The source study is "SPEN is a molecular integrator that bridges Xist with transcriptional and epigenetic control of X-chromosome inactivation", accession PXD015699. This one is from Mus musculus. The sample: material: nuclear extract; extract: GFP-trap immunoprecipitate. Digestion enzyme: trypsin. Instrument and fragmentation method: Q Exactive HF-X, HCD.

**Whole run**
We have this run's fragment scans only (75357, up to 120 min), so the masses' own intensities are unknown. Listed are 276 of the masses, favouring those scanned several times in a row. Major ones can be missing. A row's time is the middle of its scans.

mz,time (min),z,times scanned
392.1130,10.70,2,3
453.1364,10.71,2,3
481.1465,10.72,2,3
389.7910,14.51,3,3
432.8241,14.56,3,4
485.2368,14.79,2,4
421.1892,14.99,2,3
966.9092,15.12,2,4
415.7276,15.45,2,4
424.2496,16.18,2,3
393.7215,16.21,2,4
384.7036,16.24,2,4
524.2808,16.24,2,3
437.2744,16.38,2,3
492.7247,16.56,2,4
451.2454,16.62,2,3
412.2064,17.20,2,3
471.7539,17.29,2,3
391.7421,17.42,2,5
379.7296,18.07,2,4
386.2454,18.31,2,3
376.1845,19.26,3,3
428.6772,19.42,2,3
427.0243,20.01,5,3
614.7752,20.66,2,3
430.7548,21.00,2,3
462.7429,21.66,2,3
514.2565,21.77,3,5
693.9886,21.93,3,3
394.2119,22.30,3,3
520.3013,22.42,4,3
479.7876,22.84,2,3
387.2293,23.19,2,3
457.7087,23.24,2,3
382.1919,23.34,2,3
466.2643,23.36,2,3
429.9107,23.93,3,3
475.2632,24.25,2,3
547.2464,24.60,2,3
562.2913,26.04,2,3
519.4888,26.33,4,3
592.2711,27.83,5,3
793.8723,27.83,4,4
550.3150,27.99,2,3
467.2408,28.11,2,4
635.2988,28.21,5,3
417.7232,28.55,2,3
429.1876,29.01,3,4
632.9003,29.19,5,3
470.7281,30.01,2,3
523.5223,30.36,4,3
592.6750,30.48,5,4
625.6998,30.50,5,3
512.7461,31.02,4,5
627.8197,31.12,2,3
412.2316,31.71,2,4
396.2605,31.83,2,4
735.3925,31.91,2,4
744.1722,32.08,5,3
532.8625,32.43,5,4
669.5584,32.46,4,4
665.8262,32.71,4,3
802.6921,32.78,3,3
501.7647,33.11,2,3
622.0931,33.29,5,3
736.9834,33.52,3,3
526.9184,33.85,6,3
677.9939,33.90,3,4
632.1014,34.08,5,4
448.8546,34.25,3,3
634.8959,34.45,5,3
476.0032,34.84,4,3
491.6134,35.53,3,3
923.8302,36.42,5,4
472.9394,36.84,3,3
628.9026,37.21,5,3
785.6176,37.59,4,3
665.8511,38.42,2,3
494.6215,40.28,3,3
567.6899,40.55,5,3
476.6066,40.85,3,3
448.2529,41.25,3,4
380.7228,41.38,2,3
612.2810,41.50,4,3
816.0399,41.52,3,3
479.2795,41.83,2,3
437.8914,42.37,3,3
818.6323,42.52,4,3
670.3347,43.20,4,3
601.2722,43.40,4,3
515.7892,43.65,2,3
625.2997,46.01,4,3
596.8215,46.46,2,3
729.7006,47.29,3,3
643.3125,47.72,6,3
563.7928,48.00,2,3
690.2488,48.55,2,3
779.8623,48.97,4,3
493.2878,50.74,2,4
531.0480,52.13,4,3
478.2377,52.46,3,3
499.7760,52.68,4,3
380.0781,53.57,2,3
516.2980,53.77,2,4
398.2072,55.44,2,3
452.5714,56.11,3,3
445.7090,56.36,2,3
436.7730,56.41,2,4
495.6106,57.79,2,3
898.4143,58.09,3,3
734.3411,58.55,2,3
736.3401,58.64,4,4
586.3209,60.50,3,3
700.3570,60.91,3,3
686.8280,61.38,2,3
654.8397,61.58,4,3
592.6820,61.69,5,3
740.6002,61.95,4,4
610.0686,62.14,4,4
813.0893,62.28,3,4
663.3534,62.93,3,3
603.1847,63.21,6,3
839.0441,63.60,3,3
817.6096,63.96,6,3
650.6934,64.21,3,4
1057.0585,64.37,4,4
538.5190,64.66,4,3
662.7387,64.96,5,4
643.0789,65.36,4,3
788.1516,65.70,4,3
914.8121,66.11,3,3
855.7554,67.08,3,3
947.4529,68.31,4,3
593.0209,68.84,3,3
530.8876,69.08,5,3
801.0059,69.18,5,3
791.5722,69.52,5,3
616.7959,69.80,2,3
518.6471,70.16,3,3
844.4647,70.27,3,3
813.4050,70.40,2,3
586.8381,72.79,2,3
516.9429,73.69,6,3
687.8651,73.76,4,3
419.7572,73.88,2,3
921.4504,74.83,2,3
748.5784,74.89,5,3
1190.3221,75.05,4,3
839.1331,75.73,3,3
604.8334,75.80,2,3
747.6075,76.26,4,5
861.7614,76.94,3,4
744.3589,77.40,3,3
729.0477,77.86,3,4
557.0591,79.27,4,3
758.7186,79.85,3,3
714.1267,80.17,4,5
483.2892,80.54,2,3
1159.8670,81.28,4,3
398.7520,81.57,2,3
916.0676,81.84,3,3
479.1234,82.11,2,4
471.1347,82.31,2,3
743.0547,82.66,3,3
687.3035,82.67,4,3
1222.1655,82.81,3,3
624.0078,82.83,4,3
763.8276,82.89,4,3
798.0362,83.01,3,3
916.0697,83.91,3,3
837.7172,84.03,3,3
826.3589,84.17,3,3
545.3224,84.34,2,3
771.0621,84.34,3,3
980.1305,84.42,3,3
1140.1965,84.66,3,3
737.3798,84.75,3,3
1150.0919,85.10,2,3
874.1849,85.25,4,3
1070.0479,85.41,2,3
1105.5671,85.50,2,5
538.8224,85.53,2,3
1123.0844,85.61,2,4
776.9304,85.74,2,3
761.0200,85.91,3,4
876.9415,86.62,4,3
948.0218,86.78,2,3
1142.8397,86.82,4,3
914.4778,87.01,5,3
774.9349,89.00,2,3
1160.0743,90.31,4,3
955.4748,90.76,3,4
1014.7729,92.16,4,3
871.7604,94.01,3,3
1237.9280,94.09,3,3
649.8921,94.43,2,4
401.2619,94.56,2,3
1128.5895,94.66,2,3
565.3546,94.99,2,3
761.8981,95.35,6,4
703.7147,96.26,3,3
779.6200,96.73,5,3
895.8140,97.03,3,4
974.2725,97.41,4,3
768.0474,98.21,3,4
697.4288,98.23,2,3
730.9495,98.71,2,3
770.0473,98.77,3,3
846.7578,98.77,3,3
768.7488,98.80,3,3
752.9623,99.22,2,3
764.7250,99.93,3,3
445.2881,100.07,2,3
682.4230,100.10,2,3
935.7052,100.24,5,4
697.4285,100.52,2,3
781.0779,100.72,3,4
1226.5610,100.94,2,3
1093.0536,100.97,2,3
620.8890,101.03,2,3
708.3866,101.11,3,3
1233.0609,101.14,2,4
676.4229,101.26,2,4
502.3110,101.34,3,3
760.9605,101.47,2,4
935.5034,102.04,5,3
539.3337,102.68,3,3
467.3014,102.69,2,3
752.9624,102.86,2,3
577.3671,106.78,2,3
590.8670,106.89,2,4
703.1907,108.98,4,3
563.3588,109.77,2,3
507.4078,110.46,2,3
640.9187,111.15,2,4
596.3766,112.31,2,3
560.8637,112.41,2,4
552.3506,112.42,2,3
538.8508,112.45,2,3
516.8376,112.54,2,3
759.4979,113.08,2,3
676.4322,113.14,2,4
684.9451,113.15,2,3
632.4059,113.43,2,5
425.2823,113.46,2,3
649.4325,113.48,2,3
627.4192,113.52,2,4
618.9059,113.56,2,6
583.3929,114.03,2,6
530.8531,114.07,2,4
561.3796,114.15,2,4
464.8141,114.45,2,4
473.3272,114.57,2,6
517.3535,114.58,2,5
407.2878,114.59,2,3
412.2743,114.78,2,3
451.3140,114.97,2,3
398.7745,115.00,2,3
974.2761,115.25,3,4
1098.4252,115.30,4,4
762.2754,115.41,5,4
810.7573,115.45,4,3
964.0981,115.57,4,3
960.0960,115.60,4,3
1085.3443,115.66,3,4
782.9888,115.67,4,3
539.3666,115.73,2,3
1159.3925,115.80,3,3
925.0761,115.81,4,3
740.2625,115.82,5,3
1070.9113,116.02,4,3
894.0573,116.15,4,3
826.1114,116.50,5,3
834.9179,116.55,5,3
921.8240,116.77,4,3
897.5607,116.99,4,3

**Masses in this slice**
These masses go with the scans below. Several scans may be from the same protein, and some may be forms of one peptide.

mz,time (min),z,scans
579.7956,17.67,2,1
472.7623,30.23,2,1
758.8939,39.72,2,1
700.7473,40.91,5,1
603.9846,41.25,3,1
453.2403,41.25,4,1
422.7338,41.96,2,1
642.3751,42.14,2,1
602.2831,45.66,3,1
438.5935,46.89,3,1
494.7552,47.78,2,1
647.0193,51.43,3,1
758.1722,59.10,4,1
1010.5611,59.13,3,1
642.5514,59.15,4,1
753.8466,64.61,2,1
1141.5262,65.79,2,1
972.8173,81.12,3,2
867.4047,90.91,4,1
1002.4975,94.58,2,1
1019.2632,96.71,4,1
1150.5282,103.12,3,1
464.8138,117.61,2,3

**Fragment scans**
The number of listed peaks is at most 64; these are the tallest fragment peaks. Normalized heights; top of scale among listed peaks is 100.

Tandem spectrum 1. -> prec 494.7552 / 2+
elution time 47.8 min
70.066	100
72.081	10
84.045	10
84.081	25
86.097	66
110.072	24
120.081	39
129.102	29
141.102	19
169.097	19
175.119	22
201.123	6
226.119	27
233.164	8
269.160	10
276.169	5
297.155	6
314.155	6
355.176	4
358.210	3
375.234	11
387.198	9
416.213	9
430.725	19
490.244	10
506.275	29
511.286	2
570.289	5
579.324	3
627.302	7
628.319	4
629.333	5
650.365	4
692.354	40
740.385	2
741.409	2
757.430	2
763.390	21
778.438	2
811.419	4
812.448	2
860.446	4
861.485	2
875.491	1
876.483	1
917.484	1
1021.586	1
Putative peptide: AGPAWMVTR - 99%
Peaks accounted for: 70.066 is Imm-P, 72.081 is Imm-V, 141.102 is internal PA-CO, 169.097 is internal PA, 175.119 is y1, 201.123 is internal VT, 226.119 is b3, 269.160 is a4, 276.169 is y2, 297.155 is b4, 355.176 is internal PAW, 358.210 is y3-NH3, 375.234 is y3, 430.725 is y7 2+, 506.275 is y4, 692.354 is y5, 763.390 is y6, 860.446 is y7
Probable second peptide in the scan: KSAEPGPQAPRPLDPLALHSMPR (5+, m/z 493.87): 416.213 is b4, 490.244 is y4, 570.289 is b6, 627.302 is y5, 740.385 is y6, 811.419 is y7

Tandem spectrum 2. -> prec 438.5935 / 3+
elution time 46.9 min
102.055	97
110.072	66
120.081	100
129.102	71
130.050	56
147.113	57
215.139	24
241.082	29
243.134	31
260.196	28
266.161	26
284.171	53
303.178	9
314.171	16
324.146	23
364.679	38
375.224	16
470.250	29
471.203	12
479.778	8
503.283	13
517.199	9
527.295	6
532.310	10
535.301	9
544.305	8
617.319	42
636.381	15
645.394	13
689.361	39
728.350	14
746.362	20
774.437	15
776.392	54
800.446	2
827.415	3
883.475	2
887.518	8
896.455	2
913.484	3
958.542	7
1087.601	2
Putative peptide: ILEALEIEKQK - 90%
Peaks accounted for: 102.055 is Imm-E, 129.102 is y1-H2O, 147.113 is y1, 479.778 is y8 2+, 532.310 is y4, 535.301 is y9-H2O 2+, 544.305 is y9 2+, 645.394 is y5, 774.437 is y6, 887.518 is y7, 1087.601 is y9

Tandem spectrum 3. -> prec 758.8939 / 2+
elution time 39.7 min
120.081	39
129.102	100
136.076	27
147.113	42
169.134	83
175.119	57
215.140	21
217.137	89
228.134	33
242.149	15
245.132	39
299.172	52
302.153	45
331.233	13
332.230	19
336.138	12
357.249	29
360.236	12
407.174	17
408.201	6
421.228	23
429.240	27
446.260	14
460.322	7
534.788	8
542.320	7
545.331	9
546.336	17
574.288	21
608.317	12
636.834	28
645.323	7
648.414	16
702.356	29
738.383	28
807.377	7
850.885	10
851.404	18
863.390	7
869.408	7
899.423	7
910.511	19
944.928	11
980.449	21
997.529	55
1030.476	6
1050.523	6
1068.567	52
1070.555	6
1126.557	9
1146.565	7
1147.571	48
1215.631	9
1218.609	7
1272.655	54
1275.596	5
Putative peptide: LMGFASFDSTKGKK - 99%
Peaks accounted for: 120.081 is Imm-F, 129.102 is y1-H2O, 147.113 is y1, 217.137 is a2, 245.132 is b2, 302.153 is b3, 332.230 is y3, 336.138 is internal MGF, 407.174 is internal MGFA, 460.322 is y4, 534.788 is y10 2+, 608.317 is y11 2+, 636.834 is y12 2+, 702.356 is y13 2+, 910.511 is y8, 997.529 is y9, 1068.567 is y10, 1215.631 is y11, 1272.655 is y12

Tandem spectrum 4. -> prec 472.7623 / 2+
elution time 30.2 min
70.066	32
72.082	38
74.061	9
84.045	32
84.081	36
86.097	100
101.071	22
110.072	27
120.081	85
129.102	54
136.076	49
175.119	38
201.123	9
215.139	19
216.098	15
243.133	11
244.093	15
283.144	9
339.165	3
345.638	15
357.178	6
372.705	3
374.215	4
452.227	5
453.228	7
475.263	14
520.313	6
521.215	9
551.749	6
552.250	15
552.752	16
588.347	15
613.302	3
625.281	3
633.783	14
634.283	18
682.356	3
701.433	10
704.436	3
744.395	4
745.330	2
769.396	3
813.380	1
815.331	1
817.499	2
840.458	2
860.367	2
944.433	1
Putative peptide: NELLTAQR - 99%
Peaks accounted for: 74.061 is Imm-T, 84.045 is Imm-E-H2O, 86.097 is Imm-L/I, 101.071 is Imm-Q, 175.119 is y1, 216.098 is a2, 244.093 is b2, 339.165 is b3-H2O, 357.178 is b3, 374.215 is y3, 475.263 is y4, 588.347 is y5, 701.433 is y6

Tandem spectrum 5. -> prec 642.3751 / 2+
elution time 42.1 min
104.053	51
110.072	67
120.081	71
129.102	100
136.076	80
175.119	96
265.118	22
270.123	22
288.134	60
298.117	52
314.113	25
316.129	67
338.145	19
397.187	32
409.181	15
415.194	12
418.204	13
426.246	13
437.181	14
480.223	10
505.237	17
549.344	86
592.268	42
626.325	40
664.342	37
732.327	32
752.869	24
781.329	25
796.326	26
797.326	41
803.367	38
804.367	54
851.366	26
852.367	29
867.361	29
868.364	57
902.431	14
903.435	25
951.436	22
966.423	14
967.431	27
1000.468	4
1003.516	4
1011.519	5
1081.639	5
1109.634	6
Putative peptide: no confident match

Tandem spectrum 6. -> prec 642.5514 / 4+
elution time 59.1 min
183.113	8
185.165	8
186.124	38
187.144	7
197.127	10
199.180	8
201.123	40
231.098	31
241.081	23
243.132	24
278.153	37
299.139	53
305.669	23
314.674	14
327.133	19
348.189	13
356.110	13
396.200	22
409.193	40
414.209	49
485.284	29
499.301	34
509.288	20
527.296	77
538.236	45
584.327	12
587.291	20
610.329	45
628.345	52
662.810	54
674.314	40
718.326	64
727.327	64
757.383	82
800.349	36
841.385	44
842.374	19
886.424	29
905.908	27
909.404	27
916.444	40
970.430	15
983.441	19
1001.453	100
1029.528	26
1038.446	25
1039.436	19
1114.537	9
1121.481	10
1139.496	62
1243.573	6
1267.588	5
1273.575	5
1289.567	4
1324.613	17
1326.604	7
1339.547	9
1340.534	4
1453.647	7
Putative peptide: ERQITEEDLEGKTEEEIEMMK - 99%
Peaks accounted for: 186.124 is internal GK, 231.098 is internal TE, 243.132 is internal LE, 278.153 is y2, 305.669 is b5-H2O 2+, 314.674 is b5 2+, 396.200 is b3-H2O, 409.193 is y3, 414.209 is b3, 499.301 is a4, 527.296 is b4, 538.236 is y4, 610.329 is b5-H2O, 628.345 is b5, 662.810 is y11 2+, 718.326 is y12-H2O 2+, 727.327 is y12 2+, 757.383 is b6, 841.385 is y14 2+, 886.424 is b7, 905.908 is y15 2+, 909.404 is y7, 970.430 is y16 2+, 983.441 is b8-H2O, 1001.453 is b8, 1038.446 is y8, 1114.537 is b9, 1121.481 is y9-H2O, 1139.496 is y9, 1243.573 is b10, 1267.588 is y10, 1324.613 is y11, 1453.647 is y12

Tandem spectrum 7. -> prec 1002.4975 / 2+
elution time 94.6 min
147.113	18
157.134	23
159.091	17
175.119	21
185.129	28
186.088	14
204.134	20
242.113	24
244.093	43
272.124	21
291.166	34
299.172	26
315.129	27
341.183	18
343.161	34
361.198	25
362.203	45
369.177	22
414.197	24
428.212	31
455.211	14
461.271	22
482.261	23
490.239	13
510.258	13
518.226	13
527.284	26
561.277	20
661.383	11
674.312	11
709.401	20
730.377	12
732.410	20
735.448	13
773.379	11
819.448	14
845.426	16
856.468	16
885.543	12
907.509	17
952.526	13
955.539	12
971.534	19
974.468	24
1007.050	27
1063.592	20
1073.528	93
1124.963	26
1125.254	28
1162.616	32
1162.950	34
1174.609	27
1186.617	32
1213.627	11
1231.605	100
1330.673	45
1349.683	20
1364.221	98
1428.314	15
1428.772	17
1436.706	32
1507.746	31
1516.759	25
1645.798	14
Putative peptide: ASTVEWVGSLENAVAEWR - 99%
Peaks accounted for: 159.091 is Imm-W, 175.119 is y1, 242.113 is b3-H2O, 315.129 is internal ENA, 341.183 is b4-H2O, 361.198 is y2, 414.197 is internal ENAV, 428.212 is internal LENA, 490.239 is y3, 561.277 is y4, 674.312 is b6, 773.379 is b7, 845.426 is y7, 974.468 is y8, 1231.605 is y11, 1330.673 is y12, 1516.759 is y13, 1645.798 is y14

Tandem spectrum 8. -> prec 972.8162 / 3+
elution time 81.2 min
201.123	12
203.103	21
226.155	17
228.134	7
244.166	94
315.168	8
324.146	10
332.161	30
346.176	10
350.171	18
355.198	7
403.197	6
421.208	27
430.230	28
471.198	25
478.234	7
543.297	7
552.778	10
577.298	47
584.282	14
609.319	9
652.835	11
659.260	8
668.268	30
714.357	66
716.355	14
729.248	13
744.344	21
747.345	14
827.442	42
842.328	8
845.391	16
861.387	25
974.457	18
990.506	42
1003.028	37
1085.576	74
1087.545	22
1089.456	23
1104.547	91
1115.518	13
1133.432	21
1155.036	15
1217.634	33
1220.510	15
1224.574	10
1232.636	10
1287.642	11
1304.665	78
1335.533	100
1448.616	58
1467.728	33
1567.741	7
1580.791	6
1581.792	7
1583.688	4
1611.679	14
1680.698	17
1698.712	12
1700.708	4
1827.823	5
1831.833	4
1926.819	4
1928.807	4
Putative peptide: no reliable match
Part of the spectrum fits: TTFAWHTEDMDLYSINYLHFGEPK (3+, m/z 972.45): 203.103 is b2, 244.166 is y2, 350.171 is b3, 421.208 is b4, 430.230 is y4, 577.298 is y5, 714.357 is y6, 744.344 is b6, 827.442 is y7, 845.391 is b7, 990.506 is y8, 1104.547 is y9, 1217.634 is y10, 1220.510 is b10, 1304.665 is y11, 1335.533 is b11, 1448.616 is b12, 1467.728 is y12, 1611.679 is b13, 1698.712 is b14

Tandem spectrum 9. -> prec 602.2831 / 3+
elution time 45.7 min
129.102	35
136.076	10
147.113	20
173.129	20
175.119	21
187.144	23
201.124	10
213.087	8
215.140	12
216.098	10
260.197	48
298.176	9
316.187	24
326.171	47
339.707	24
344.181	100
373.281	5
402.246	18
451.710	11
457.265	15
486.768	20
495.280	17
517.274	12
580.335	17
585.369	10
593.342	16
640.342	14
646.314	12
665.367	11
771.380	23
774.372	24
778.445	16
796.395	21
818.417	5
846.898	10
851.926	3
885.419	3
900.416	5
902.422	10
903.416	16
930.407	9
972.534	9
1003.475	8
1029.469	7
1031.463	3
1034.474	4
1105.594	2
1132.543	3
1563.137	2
Putative peptide: TGRPEVMMEGAEDGLGR - 99%
Peaks accounted for: 175.119 is y1, 326.171 is internal PEV, 402.246 is y4, 451.710 is b8 2+, 517.274 is y5, 640.342 is b6, 646.314 is y6, 771.380 is b7, 774.372 is y8, 902.422 is b8, 903.416 is y9, 1003.475 is a9, 1031.463 is b9

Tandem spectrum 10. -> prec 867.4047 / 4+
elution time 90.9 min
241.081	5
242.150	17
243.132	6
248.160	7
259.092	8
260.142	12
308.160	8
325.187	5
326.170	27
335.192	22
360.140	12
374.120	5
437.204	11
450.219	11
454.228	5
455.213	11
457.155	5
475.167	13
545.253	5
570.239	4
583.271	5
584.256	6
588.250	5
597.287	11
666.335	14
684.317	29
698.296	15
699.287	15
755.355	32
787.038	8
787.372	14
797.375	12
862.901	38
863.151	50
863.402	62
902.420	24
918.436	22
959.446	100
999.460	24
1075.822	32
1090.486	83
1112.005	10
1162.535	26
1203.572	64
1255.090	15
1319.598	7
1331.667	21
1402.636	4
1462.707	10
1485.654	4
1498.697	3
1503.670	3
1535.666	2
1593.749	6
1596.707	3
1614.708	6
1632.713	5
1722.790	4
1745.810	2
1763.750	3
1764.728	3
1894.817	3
Putative peptide: QITEEDLEGKTEEEIEMMKLMGFASFDSTK - 99%
Peaks accounted for: 241.081 is internal EE-H2O, 242.150 is b2, 243.132 is internal LE, 248.160 is y2, 259.092 is internal EE, 260.142 is internal MK, 325.187 is b3-H2O, 326.170 is b3-NH3, 335.192 is y3, 360.140 is internal TEE, 374.120 is internal EED, 450.219 is y4, 454.228 is b4-H2O, 455.213 is b4-NH3, 475.167 is internal TEED, 583.271 is b5-H2O, 584.256 is b5-NH3, 597.287 is y5, 666.335 is y12 2+, 684.317 is y6, 698.296 is b6-H2O, 699.287 is b6-NH3, 755.355 is y7, 797.375 is y14 2+, 862.901 is prec-H2O 4+, 863.151 is prec-NH3 4+, 863.402 is prec-NH3 4+ M+1, 902.420 is y8, 918.436 is y16 2+, 959.446 is y9, 1075.822 is y28 3+, 1090.486 is y10, 1112.005 is y19 2+, 1162.535 is y20 2+, 1203.572 is y11, 1255.090 is y22 2+, 1319.598 is y23 2+, 1331.667 is y12, 1462.707 is y13, 1485.654 is b13-NH3, 1593.749 is y14, 1614.708 is b14-NH3, 1722.790 is y15

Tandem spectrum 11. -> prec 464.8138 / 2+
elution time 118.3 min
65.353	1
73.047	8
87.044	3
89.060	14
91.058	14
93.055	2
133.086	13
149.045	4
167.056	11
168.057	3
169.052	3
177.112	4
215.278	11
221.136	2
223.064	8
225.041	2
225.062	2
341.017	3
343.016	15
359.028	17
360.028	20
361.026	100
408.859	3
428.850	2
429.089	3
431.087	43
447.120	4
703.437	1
Putative peptide: unknown

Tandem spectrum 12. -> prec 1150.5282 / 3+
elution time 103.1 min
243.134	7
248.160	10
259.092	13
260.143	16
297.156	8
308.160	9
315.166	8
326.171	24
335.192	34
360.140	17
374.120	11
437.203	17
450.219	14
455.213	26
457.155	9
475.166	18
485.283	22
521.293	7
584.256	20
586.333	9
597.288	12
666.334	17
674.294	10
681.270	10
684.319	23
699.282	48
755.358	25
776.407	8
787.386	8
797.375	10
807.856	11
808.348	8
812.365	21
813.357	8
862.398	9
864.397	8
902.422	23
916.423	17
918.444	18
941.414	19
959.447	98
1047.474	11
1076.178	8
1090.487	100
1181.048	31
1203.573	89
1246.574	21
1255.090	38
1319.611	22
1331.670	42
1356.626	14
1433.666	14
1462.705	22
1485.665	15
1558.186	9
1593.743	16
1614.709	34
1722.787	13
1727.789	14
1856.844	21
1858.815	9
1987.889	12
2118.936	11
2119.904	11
Relative to scan 10, the neutral mass is about 17.03 Da lighter. Recurring here: that scan's y12 2+, y13, y14, y14 2+, y15, y16 2+, y22 2+ and y23 2+.
Putative peptide: [Gln->pyro-Glu]-QITEEDLEGKTEEEIEMMKLMGFASFDSTK - 99%
Peaks accounted for: 243.134 is internal LE, 248.160 is y2, 259.092 is internal EE, 260.143 is internal MK, 297.156 is internal EGK-H2O, 308.160 is b3-H2O, 315.166 is internal EGK, 326.171 is b3, 335.192 is y3, 360.140 is internal TEE, 374.120 is internal EED, 437.203 is b4-H2O, 450.219 is y4, 455.213 is b4, 475.166 is internal TEED, 584.256 is b5, 597.288 is y5, 666.334 is y12 2+, 681.270 is b6-H2O, 684.319 is y6, 699.282 is b6, 755.358 is y7, 797.375 is y14 2+, 807.856 is b14 2+, 812.365 is b7, 864.397 is b15 2+, 902.422 is y8, 918.444 is y16 2+, 941.414 is b8, 959.447 is y9, 1047.474 is y18 2+, 1090.487 is y10, 1203.573 is y11, 1246.574 is y22-NH3 2+, 1255.090 is y22 2+, 1319.611 is y23 2+, 1331.670 is y12, 1356.626 is b12, 1433.666 is y25 2+, 1462.705 is y13, 1485.665 is b13, 1558.186 is b27 2+, 1593.743 is y14, 1614.709 is b14, 1722.787 is y15, 1727.789 is b15, 1856.844 is b16, 1987.889 is b17, 2118.936 is b18

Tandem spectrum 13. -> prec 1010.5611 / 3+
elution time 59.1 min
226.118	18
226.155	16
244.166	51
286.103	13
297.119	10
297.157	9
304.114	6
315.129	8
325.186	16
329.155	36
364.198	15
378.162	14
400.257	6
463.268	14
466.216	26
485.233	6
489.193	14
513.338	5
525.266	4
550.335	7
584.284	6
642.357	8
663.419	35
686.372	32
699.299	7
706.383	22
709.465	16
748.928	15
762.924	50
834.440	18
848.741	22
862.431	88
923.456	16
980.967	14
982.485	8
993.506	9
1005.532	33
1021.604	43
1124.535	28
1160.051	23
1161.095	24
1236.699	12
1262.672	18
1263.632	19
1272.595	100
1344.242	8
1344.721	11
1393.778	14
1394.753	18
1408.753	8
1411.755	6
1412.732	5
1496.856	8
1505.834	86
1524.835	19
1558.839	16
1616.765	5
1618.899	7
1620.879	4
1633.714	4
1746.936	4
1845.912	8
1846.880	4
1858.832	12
Putative peptide: RGDHPWIPKPVQIPATSQPSQPVLGVPK - 99%
Peaks accounted for: 226.118 is internal QP, 226.155 is y2-H2O, 244.166 is y2, 325.186 is internal PVQ, 329.155 is b3, 400.257 is y4, 466.216 is b4, 485.233 is internal PATSQ, 513.338 is y5, 550.335 is internal PKPVQ, 642.357 is b11 2+, 663.419 is internal PKPVQI, 706.383 is b12 2+, 709.465 is y7, 762.924 is b13 2+, 834.440 is a7, 862.431 is b7, 1021.604 is y10, 1161.095 is b21 2+, 1236.699 is y12, 1344.242 is b25 2+, 1393.778 is b26 2+, 1394.753 is b12-NH3, 1408.753 is y14, 1411.755 is b12, 1496.856 is a13, 1505.834 is y15, 1524.835 is b13, 1618.899 is y16

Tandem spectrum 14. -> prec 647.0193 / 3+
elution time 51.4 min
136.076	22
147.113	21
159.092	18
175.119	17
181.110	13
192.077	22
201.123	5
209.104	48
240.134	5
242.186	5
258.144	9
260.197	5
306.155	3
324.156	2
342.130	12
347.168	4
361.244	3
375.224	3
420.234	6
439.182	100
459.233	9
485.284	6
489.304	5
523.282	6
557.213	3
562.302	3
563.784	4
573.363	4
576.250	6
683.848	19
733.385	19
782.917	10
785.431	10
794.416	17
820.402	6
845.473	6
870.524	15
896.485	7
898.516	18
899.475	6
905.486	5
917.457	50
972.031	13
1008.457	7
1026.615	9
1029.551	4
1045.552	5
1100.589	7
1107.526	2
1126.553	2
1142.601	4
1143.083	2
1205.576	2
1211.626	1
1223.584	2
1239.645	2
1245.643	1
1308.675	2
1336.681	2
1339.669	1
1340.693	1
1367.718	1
Putative peptide: YLREPLWAAHEVVVEK - 90%
Peaks accounted for: 136.076 is Imm-Y, 147.113 is y1, 159.092 is Imm-W, 258.144 is y2-H2O, 375.224 is y3, 420.234 is y7 2+, 562.302 is b4, 573.363 is y5, 683.848 is b11 2+, 733.385 is b12 2+, 782.917 is b13 2+, 1029.551 is b8, 1100.589 is b9

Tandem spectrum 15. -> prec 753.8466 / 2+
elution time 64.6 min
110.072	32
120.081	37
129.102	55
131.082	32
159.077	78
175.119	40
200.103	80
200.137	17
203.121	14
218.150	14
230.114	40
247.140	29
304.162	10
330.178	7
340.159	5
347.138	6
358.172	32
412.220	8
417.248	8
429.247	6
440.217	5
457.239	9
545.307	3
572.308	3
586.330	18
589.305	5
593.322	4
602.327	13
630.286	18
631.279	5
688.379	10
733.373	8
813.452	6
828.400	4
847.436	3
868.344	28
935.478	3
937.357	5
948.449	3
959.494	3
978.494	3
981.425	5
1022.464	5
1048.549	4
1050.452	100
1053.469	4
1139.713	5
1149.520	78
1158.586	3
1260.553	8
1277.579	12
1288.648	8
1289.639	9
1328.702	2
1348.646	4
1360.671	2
Putative peptide: unassigned

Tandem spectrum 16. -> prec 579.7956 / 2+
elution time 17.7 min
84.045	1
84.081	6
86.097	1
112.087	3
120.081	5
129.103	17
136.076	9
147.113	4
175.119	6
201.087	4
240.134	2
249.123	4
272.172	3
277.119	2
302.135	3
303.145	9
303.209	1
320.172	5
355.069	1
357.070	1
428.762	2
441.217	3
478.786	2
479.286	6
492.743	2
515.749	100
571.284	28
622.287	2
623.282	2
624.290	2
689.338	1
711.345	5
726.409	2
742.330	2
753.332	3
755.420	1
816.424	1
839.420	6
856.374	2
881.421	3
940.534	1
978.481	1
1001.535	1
Putative peptide: YRQYMNRK - 98%
Peaks accounted for: 84.045 is Imm-Q-NH3, 84.081 is Imm-K-NH3, 112.087 is Imm-R-NH3, 129.103 is y1-H2O, 136.076 is Imm-Y, 147.113 is y1, 303.145 is b2-NH3, 303.209 is y2, 320.172 is b2, 571.284 is prec-NH3 2+, 742.330 is b5, 839.420 is y6, 856.374 is b6, 978.481 is y7-NH3

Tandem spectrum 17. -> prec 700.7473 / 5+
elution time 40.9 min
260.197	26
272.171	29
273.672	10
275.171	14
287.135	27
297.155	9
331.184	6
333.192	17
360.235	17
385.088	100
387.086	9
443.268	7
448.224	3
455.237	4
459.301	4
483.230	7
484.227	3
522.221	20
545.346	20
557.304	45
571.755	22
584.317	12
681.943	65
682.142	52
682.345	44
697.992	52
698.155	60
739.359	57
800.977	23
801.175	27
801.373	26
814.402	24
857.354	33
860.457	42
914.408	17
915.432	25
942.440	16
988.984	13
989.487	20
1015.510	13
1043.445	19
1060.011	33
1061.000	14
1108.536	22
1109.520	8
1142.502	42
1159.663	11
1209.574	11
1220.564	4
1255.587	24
Putative peptide: AGPAWMVTRSEGHEEKPLPPAQSQTQEGGPAAGK - 60%
Peaks accounted for: 275.171 is y3, 297.155 is b4, 443.268 is y5, 455.237 is a5, 483.230 is b5, 557.304 is y7, 814.402 is b8, 988.984 is b18 2+, 989.487 is b18 2+ M+1

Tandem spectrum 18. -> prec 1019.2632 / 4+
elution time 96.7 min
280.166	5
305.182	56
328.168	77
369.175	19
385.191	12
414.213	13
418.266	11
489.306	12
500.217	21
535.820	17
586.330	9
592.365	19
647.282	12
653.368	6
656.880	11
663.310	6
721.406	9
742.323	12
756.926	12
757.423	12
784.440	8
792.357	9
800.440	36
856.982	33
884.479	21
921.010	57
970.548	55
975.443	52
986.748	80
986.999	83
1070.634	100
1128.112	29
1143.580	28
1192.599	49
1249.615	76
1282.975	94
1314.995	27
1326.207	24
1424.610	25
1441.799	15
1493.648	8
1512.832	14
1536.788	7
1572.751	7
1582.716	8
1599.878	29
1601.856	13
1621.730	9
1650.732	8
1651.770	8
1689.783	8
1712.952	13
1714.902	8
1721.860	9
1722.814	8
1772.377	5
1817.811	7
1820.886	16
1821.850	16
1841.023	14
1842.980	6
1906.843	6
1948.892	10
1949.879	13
Putative peptide: MPVGDFFEERDTPEGLQWVQLSAEEIPSRIQAITGK - 99%
Peaks accounted for: 305.182 is y3, 328.168 is b3, 369.175 is internal PVGD, 385.191 is b4, 414.213 is internal QWV, 418.266 is y4, 489.306 is y5, 500.217 is b5, 535.820 is y10 2+, 592.365 is y11 2+, 647.282 is b6, 656.880 is y12 2+, 663.310 is internal PVGDFF, 721.406 is y13 2+, 756.926 is y14 2+, 757.423 is y14 2+ M+1, 800.440 is y15 2+, 856.982 is y16 2+, 921.010 is y17 2+, 970.548 is y18 2+, 1070.634 is y10, 1249.615 is y33 3+, 1314.995 is y35 3+, 1424.610 is b12, 1441.799 is y13, 1512.832 is y14, 1599.878 is y15, 1650.732 is b14, 1712.952 is y16, 1841.023 is y17, 1948.892 is b17, 1949.879 is b17 M+1

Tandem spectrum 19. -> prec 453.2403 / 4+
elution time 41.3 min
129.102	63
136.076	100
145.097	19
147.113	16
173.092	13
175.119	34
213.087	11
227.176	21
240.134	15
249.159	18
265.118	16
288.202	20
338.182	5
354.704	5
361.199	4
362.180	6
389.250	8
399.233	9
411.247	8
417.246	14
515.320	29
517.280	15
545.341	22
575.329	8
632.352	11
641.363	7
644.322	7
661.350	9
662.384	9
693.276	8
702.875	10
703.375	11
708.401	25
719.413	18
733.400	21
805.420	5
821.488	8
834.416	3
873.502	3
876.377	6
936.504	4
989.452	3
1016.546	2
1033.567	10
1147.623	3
Putative peptide: LYEKENPDIYKELR - 99%
Peaks accounted for: 136.076 is Imm-Y, 175.119 is y1, 213.087 is internal PD, 249.159 is a2, 288.202 is y2, 354.704 is y5 2+, 399.233 is y3-H2O, 411.247 is y6 2+, 417.246 is y3, 517.280 is y8 2+, 545.341 is y4, 702.875 is y11 2+, 703.375 is y11 2+ M+1, 708.401 is y5, 821.488 is y6, 936.504 is y7, 989.452 is b8, 1016.546 is y8-NH3, 1033.567 is y8, 1147.623 is y9

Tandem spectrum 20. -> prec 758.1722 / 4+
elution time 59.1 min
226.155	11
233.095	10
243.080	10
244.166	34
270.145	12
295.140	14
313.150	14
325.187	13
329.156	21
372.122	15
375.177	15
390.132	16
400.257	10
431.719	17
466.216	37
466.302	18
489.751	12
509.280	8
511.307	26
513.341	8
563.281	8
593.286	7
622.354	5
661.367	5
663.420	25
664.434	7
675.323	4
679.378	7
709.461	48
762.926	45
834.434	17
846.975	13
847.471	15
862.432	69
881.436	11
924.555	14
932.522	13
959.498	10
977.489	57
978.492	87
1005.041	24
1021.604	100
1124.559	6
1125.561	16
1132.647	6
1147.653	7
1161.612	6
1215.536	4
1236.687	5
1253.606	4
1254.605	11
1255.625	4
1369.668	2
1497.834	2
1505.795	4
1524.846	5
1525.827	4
The same neutral mass as scan 13, at another charge and at about the same time. Shared peaks include that scan's b13, b13 2+, y2, y4, y5, y7, y10 and y12.
Putative peptide: RGDHPWIPKPVQIPATSQPSQPVLGVPK - 99%
Peaks accounted for: 226.155 is y2-H2O, 244.166 is y2, 270.145 is internal PAT, 295.140 is internal SQP-H2O, 313.150 is internal SQP, 325.187 is internal PVQ, 329.156 is b3, 375.177 is b6 2+, 400.257 is y4, 431.719 is b7 2+, 466.216 is b4, 466.302 is internal PVLGV, 511.307 is y10 2+, 513.341 is y5, 622.354 is internal PSQPVL, 663.420 is internal PKPVQI, 709.461 is y7, 762.926 is b13 2+, 834.434 is a7, 846.975 is b15 2+, 847.471 is b15 2+ M+1, 862.432 is b7, 924.555 is y9, 1005.041 is b18 2+, 1021.604 is y10, 1132.647 is y11-NH3, 1236.687 is y12, 1524.846 is b13

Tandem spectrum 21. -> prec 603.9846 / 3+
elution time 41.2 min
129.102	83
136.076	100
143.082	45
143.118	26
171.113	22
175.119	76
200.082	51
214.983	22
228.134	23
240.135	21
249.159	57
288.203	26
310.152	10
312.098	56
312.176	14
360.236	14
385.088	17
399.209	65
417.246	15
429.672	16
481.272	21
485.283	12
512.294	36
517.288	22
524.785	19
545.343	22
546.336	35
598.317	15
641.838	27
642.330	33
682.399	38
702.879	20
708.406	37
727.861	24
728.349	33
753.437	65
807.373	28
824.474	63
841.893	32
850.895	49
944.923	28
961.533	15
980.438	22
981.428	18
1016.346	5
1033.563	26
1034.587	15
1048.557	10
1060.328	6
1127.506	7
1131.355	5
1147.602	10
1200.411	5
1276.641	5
The same neutral mass as scan 19, in a different charge state and at about the same time. Shared peaks include scan 19's y2, y3, y4, y5, y8, y8 2+, y9 and y11 2+.
Putative peptide: LYEKENPDIYKELR - 99%
Peaks accounted for: 136.076 is Imm-Y, 175.119 is y1, 249.159 is a2, 288.203 is y2, 417.246 is y3, 517.288 is y8 2+, 545.343 is y4, 598.317 is prec-NH3 3+, 702.879 is y11 2+, 708.406 is y5, 1033.563 is y8, 1147.602 is y9, 1276.641 is y10

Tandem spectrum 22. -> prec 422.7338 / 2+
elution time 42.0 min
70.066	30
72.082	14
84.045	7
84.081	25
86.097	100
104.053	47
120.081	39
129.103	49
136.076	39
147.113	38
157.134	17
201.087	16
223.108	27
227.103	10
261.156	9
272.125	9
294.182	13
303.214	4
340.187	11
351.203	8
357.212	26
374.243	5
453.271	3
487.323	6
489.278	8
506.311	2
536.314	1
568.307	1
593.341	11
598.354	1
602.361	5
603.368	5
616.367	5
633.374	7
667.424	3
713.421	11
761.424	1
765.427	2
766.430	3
Putative peptide: MPELLNK - 98%
Peaks accounted for: 70.066 is Imm-P, 84.045 is Imm-E-H2O, 84.081 is Imm-K-NH3, 86.097 is Imm-L/I, 104.053 is Imm-M, 129.103 is y1-H2O, 147.113 is y1, 227.103 is internal PE, 261.156 is y2, 340.187 is internal PEL, 357.212 is y6 2+, 374.243 is y3, 453.271 is internal PELL, 487.323 is y4, 598.354 is y5-H2O, 616.367 is y5, 713.421 is y6

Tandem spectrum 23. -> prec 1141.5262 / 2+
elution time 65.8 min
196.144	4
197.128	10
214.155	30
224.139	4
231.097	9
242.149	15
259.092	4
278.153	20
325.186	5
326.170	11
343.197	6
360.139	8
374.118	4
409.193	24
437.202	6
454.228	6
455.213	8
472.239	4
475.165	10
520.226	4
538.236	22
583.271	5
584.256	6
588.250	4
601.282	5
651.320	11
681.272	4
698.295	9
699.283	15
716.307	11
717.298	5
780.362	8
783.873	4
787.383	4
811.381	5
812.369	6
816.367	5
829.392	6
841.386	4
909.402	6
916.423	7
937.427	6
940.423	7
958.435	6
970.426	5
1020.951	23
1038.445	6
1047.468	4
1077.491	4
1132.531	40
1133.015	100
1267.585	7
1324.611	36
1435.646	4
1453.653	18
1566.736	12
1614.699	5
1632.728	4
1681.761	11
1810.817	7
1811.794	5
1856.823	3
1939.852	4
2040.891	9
Against scan 6, this peptide measures about 285.14 Da lighter. Recurring here: scan 6's y4, y7, y8, y10, y11, y12, y14 2+ and y16 2+. Shifted by that mass: scan 6's b5 to 343.197 (b3 here), b6 to 472.239 (b4 here), b7 to 601.282 (b5 here), b8 to 716.307 (b6 here), b9 to 829.392 (b7 here).
Putative peptide: QITEEDLEGKTEEEIEMMK - 99%
Peaks accounted for: 214.155 is a2, 224.139 is b2-H2O, 231.097 is internal TE, 242.149 is b2, 259.092 is internal EE, 278.153 is y2, 325.186 is b3-H2O, 326.170 is b3-NH3, 343.197 is b3, 360.139 is internal TEE, 374.118 is internal EED, 409.193 is y3, 454.228 is b4-H2O, 455.213 is b4-NH3, 472.239 is b4, 475.165 is internal TEED, 520.226 is y4-H2O, 538.236 is y4, 583.271 is b5-H2O, 584.256 is b5-NH3, 601.282 is b5, 651.320 is y5, 698.295 is b6-H2O, 699.283 is b6-NH3, 716.307 is b6, 780.362 is y6, 783.873 is y13 2+, 811.381 is b7-H2O, 812.369 is b7-NH3, 816.367 is b14 2+, 829.392 is b7, 841.386 is y14 2+, 909.402 is y7, 937.427 is b16 2+, 940.423 is b8-H2O, 958.435 is b8, 970.426 is y16 2+, 1020.951 is y17 2+, 1038.445 is y8, 1077.491 is y18 2+, 1133.015 is prec-NH3 2+, 1267.585 is y10, 1324.611 is y11, 1435.646 is y12-H2O, 1453.653 is y12, 1566.736 is y13, 1614.699 is b14-NH3, 1681.761 is y14, 1810.817 is y15, 1856.823 is b16-NH3, 1939.852 is y16, 2040.891 is y17

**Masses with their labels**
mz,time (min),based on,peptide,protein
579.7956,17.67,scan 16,YRQYMNRK,Snrnp27
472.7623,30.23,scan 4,NELLTAQR,Kif14
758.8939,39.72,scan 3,LMGFASFDSTKGKK,Snrnp27
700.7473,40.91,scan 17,AGPAWMVTRSEGHEEKPLPPAQSQTQEGGPAAGK (uncertain),"Map6, if the peptide is right"
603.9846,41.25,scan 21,LYEKENPDIYKELR,Wbp11
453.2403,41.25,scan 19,LYEKENPDIYKELR,Wbp11
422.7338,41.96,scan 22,MPELLNK,Baz2a
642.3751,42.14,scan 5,not assigned,-
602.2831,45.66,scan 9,TGRPEVMMEGAEDGLGR,Baz2a
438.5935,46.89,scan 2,ILEALEIEKQK,Kif14
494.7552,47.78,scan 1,AGPAWMVTR,Map6
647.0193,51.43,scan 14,YLREPLWAAHEVVVEK,Baz2a
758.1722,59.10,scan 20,RGDHPWIPKPVQIPATSQPSQPVLGVPK,Map6
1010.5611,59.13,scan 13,RGDHPWIPKPVQIPATSQPSQPVLGVPK,Map6
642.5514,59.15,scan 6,ERQITEEDLEGKTEEEIEMMK,Snrnp27
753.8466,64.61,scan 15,not assigned,-
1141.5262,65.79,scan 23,QITEEDLEGKTEEEIEMMK,Snrnp27
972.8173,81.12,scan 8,not assigned,-
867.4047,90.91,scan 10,QITEEDLEGKTEEEIEMMKLMGFASFDSTK,Snrnp27
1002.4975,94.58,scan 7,ASTVEWVGSLENAVAEWR,Kif14
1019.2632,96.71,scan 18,MPVGDFFEERDTPEGLQWVQLSAEEIPSRIQAITGK,Baz2a
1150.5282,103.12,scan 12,[Gln->pyro-Glu]-QITEEDLEGKTEEEIEMMKLMGFASFDSTK,Snrnp27
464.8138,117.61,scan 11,not assigned,-

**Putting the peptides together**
- Scans 1, 13 and 20: 2 peptides of Microtubule-associated protein 6 (Map6, Q7TSJ2). These scans cover residues 166-193 and 239-247 of its 906 residues. Scan 17 may belong here too.
- Scans 2, 4 and 7: 3 peptides of Kinesin-like protein KIF14 (Kif14, L0N7N1). These scans cover residues 965-972, 1086-1096 and 1489-1506 of its 1674 residues.
- Scans 3, 6, 10, 12, 16 and 23: 5 peptides of U4/U6.U5 small nuclear ribonucleoprotein 27 kDa protein (Snrnp27, Q8K194). These scans cover residues 85-119 and 137-144 of its 155 residues.
- Scans 9, 14, 18 and 22: 4 peptides of Bromodomain adjacent to zinc finger domain protein 2A (Baz2a, Q91YE5). These scans cover residues 608-643, 673-679, 1015-1031 and 1587-1602 of its 1889 residues.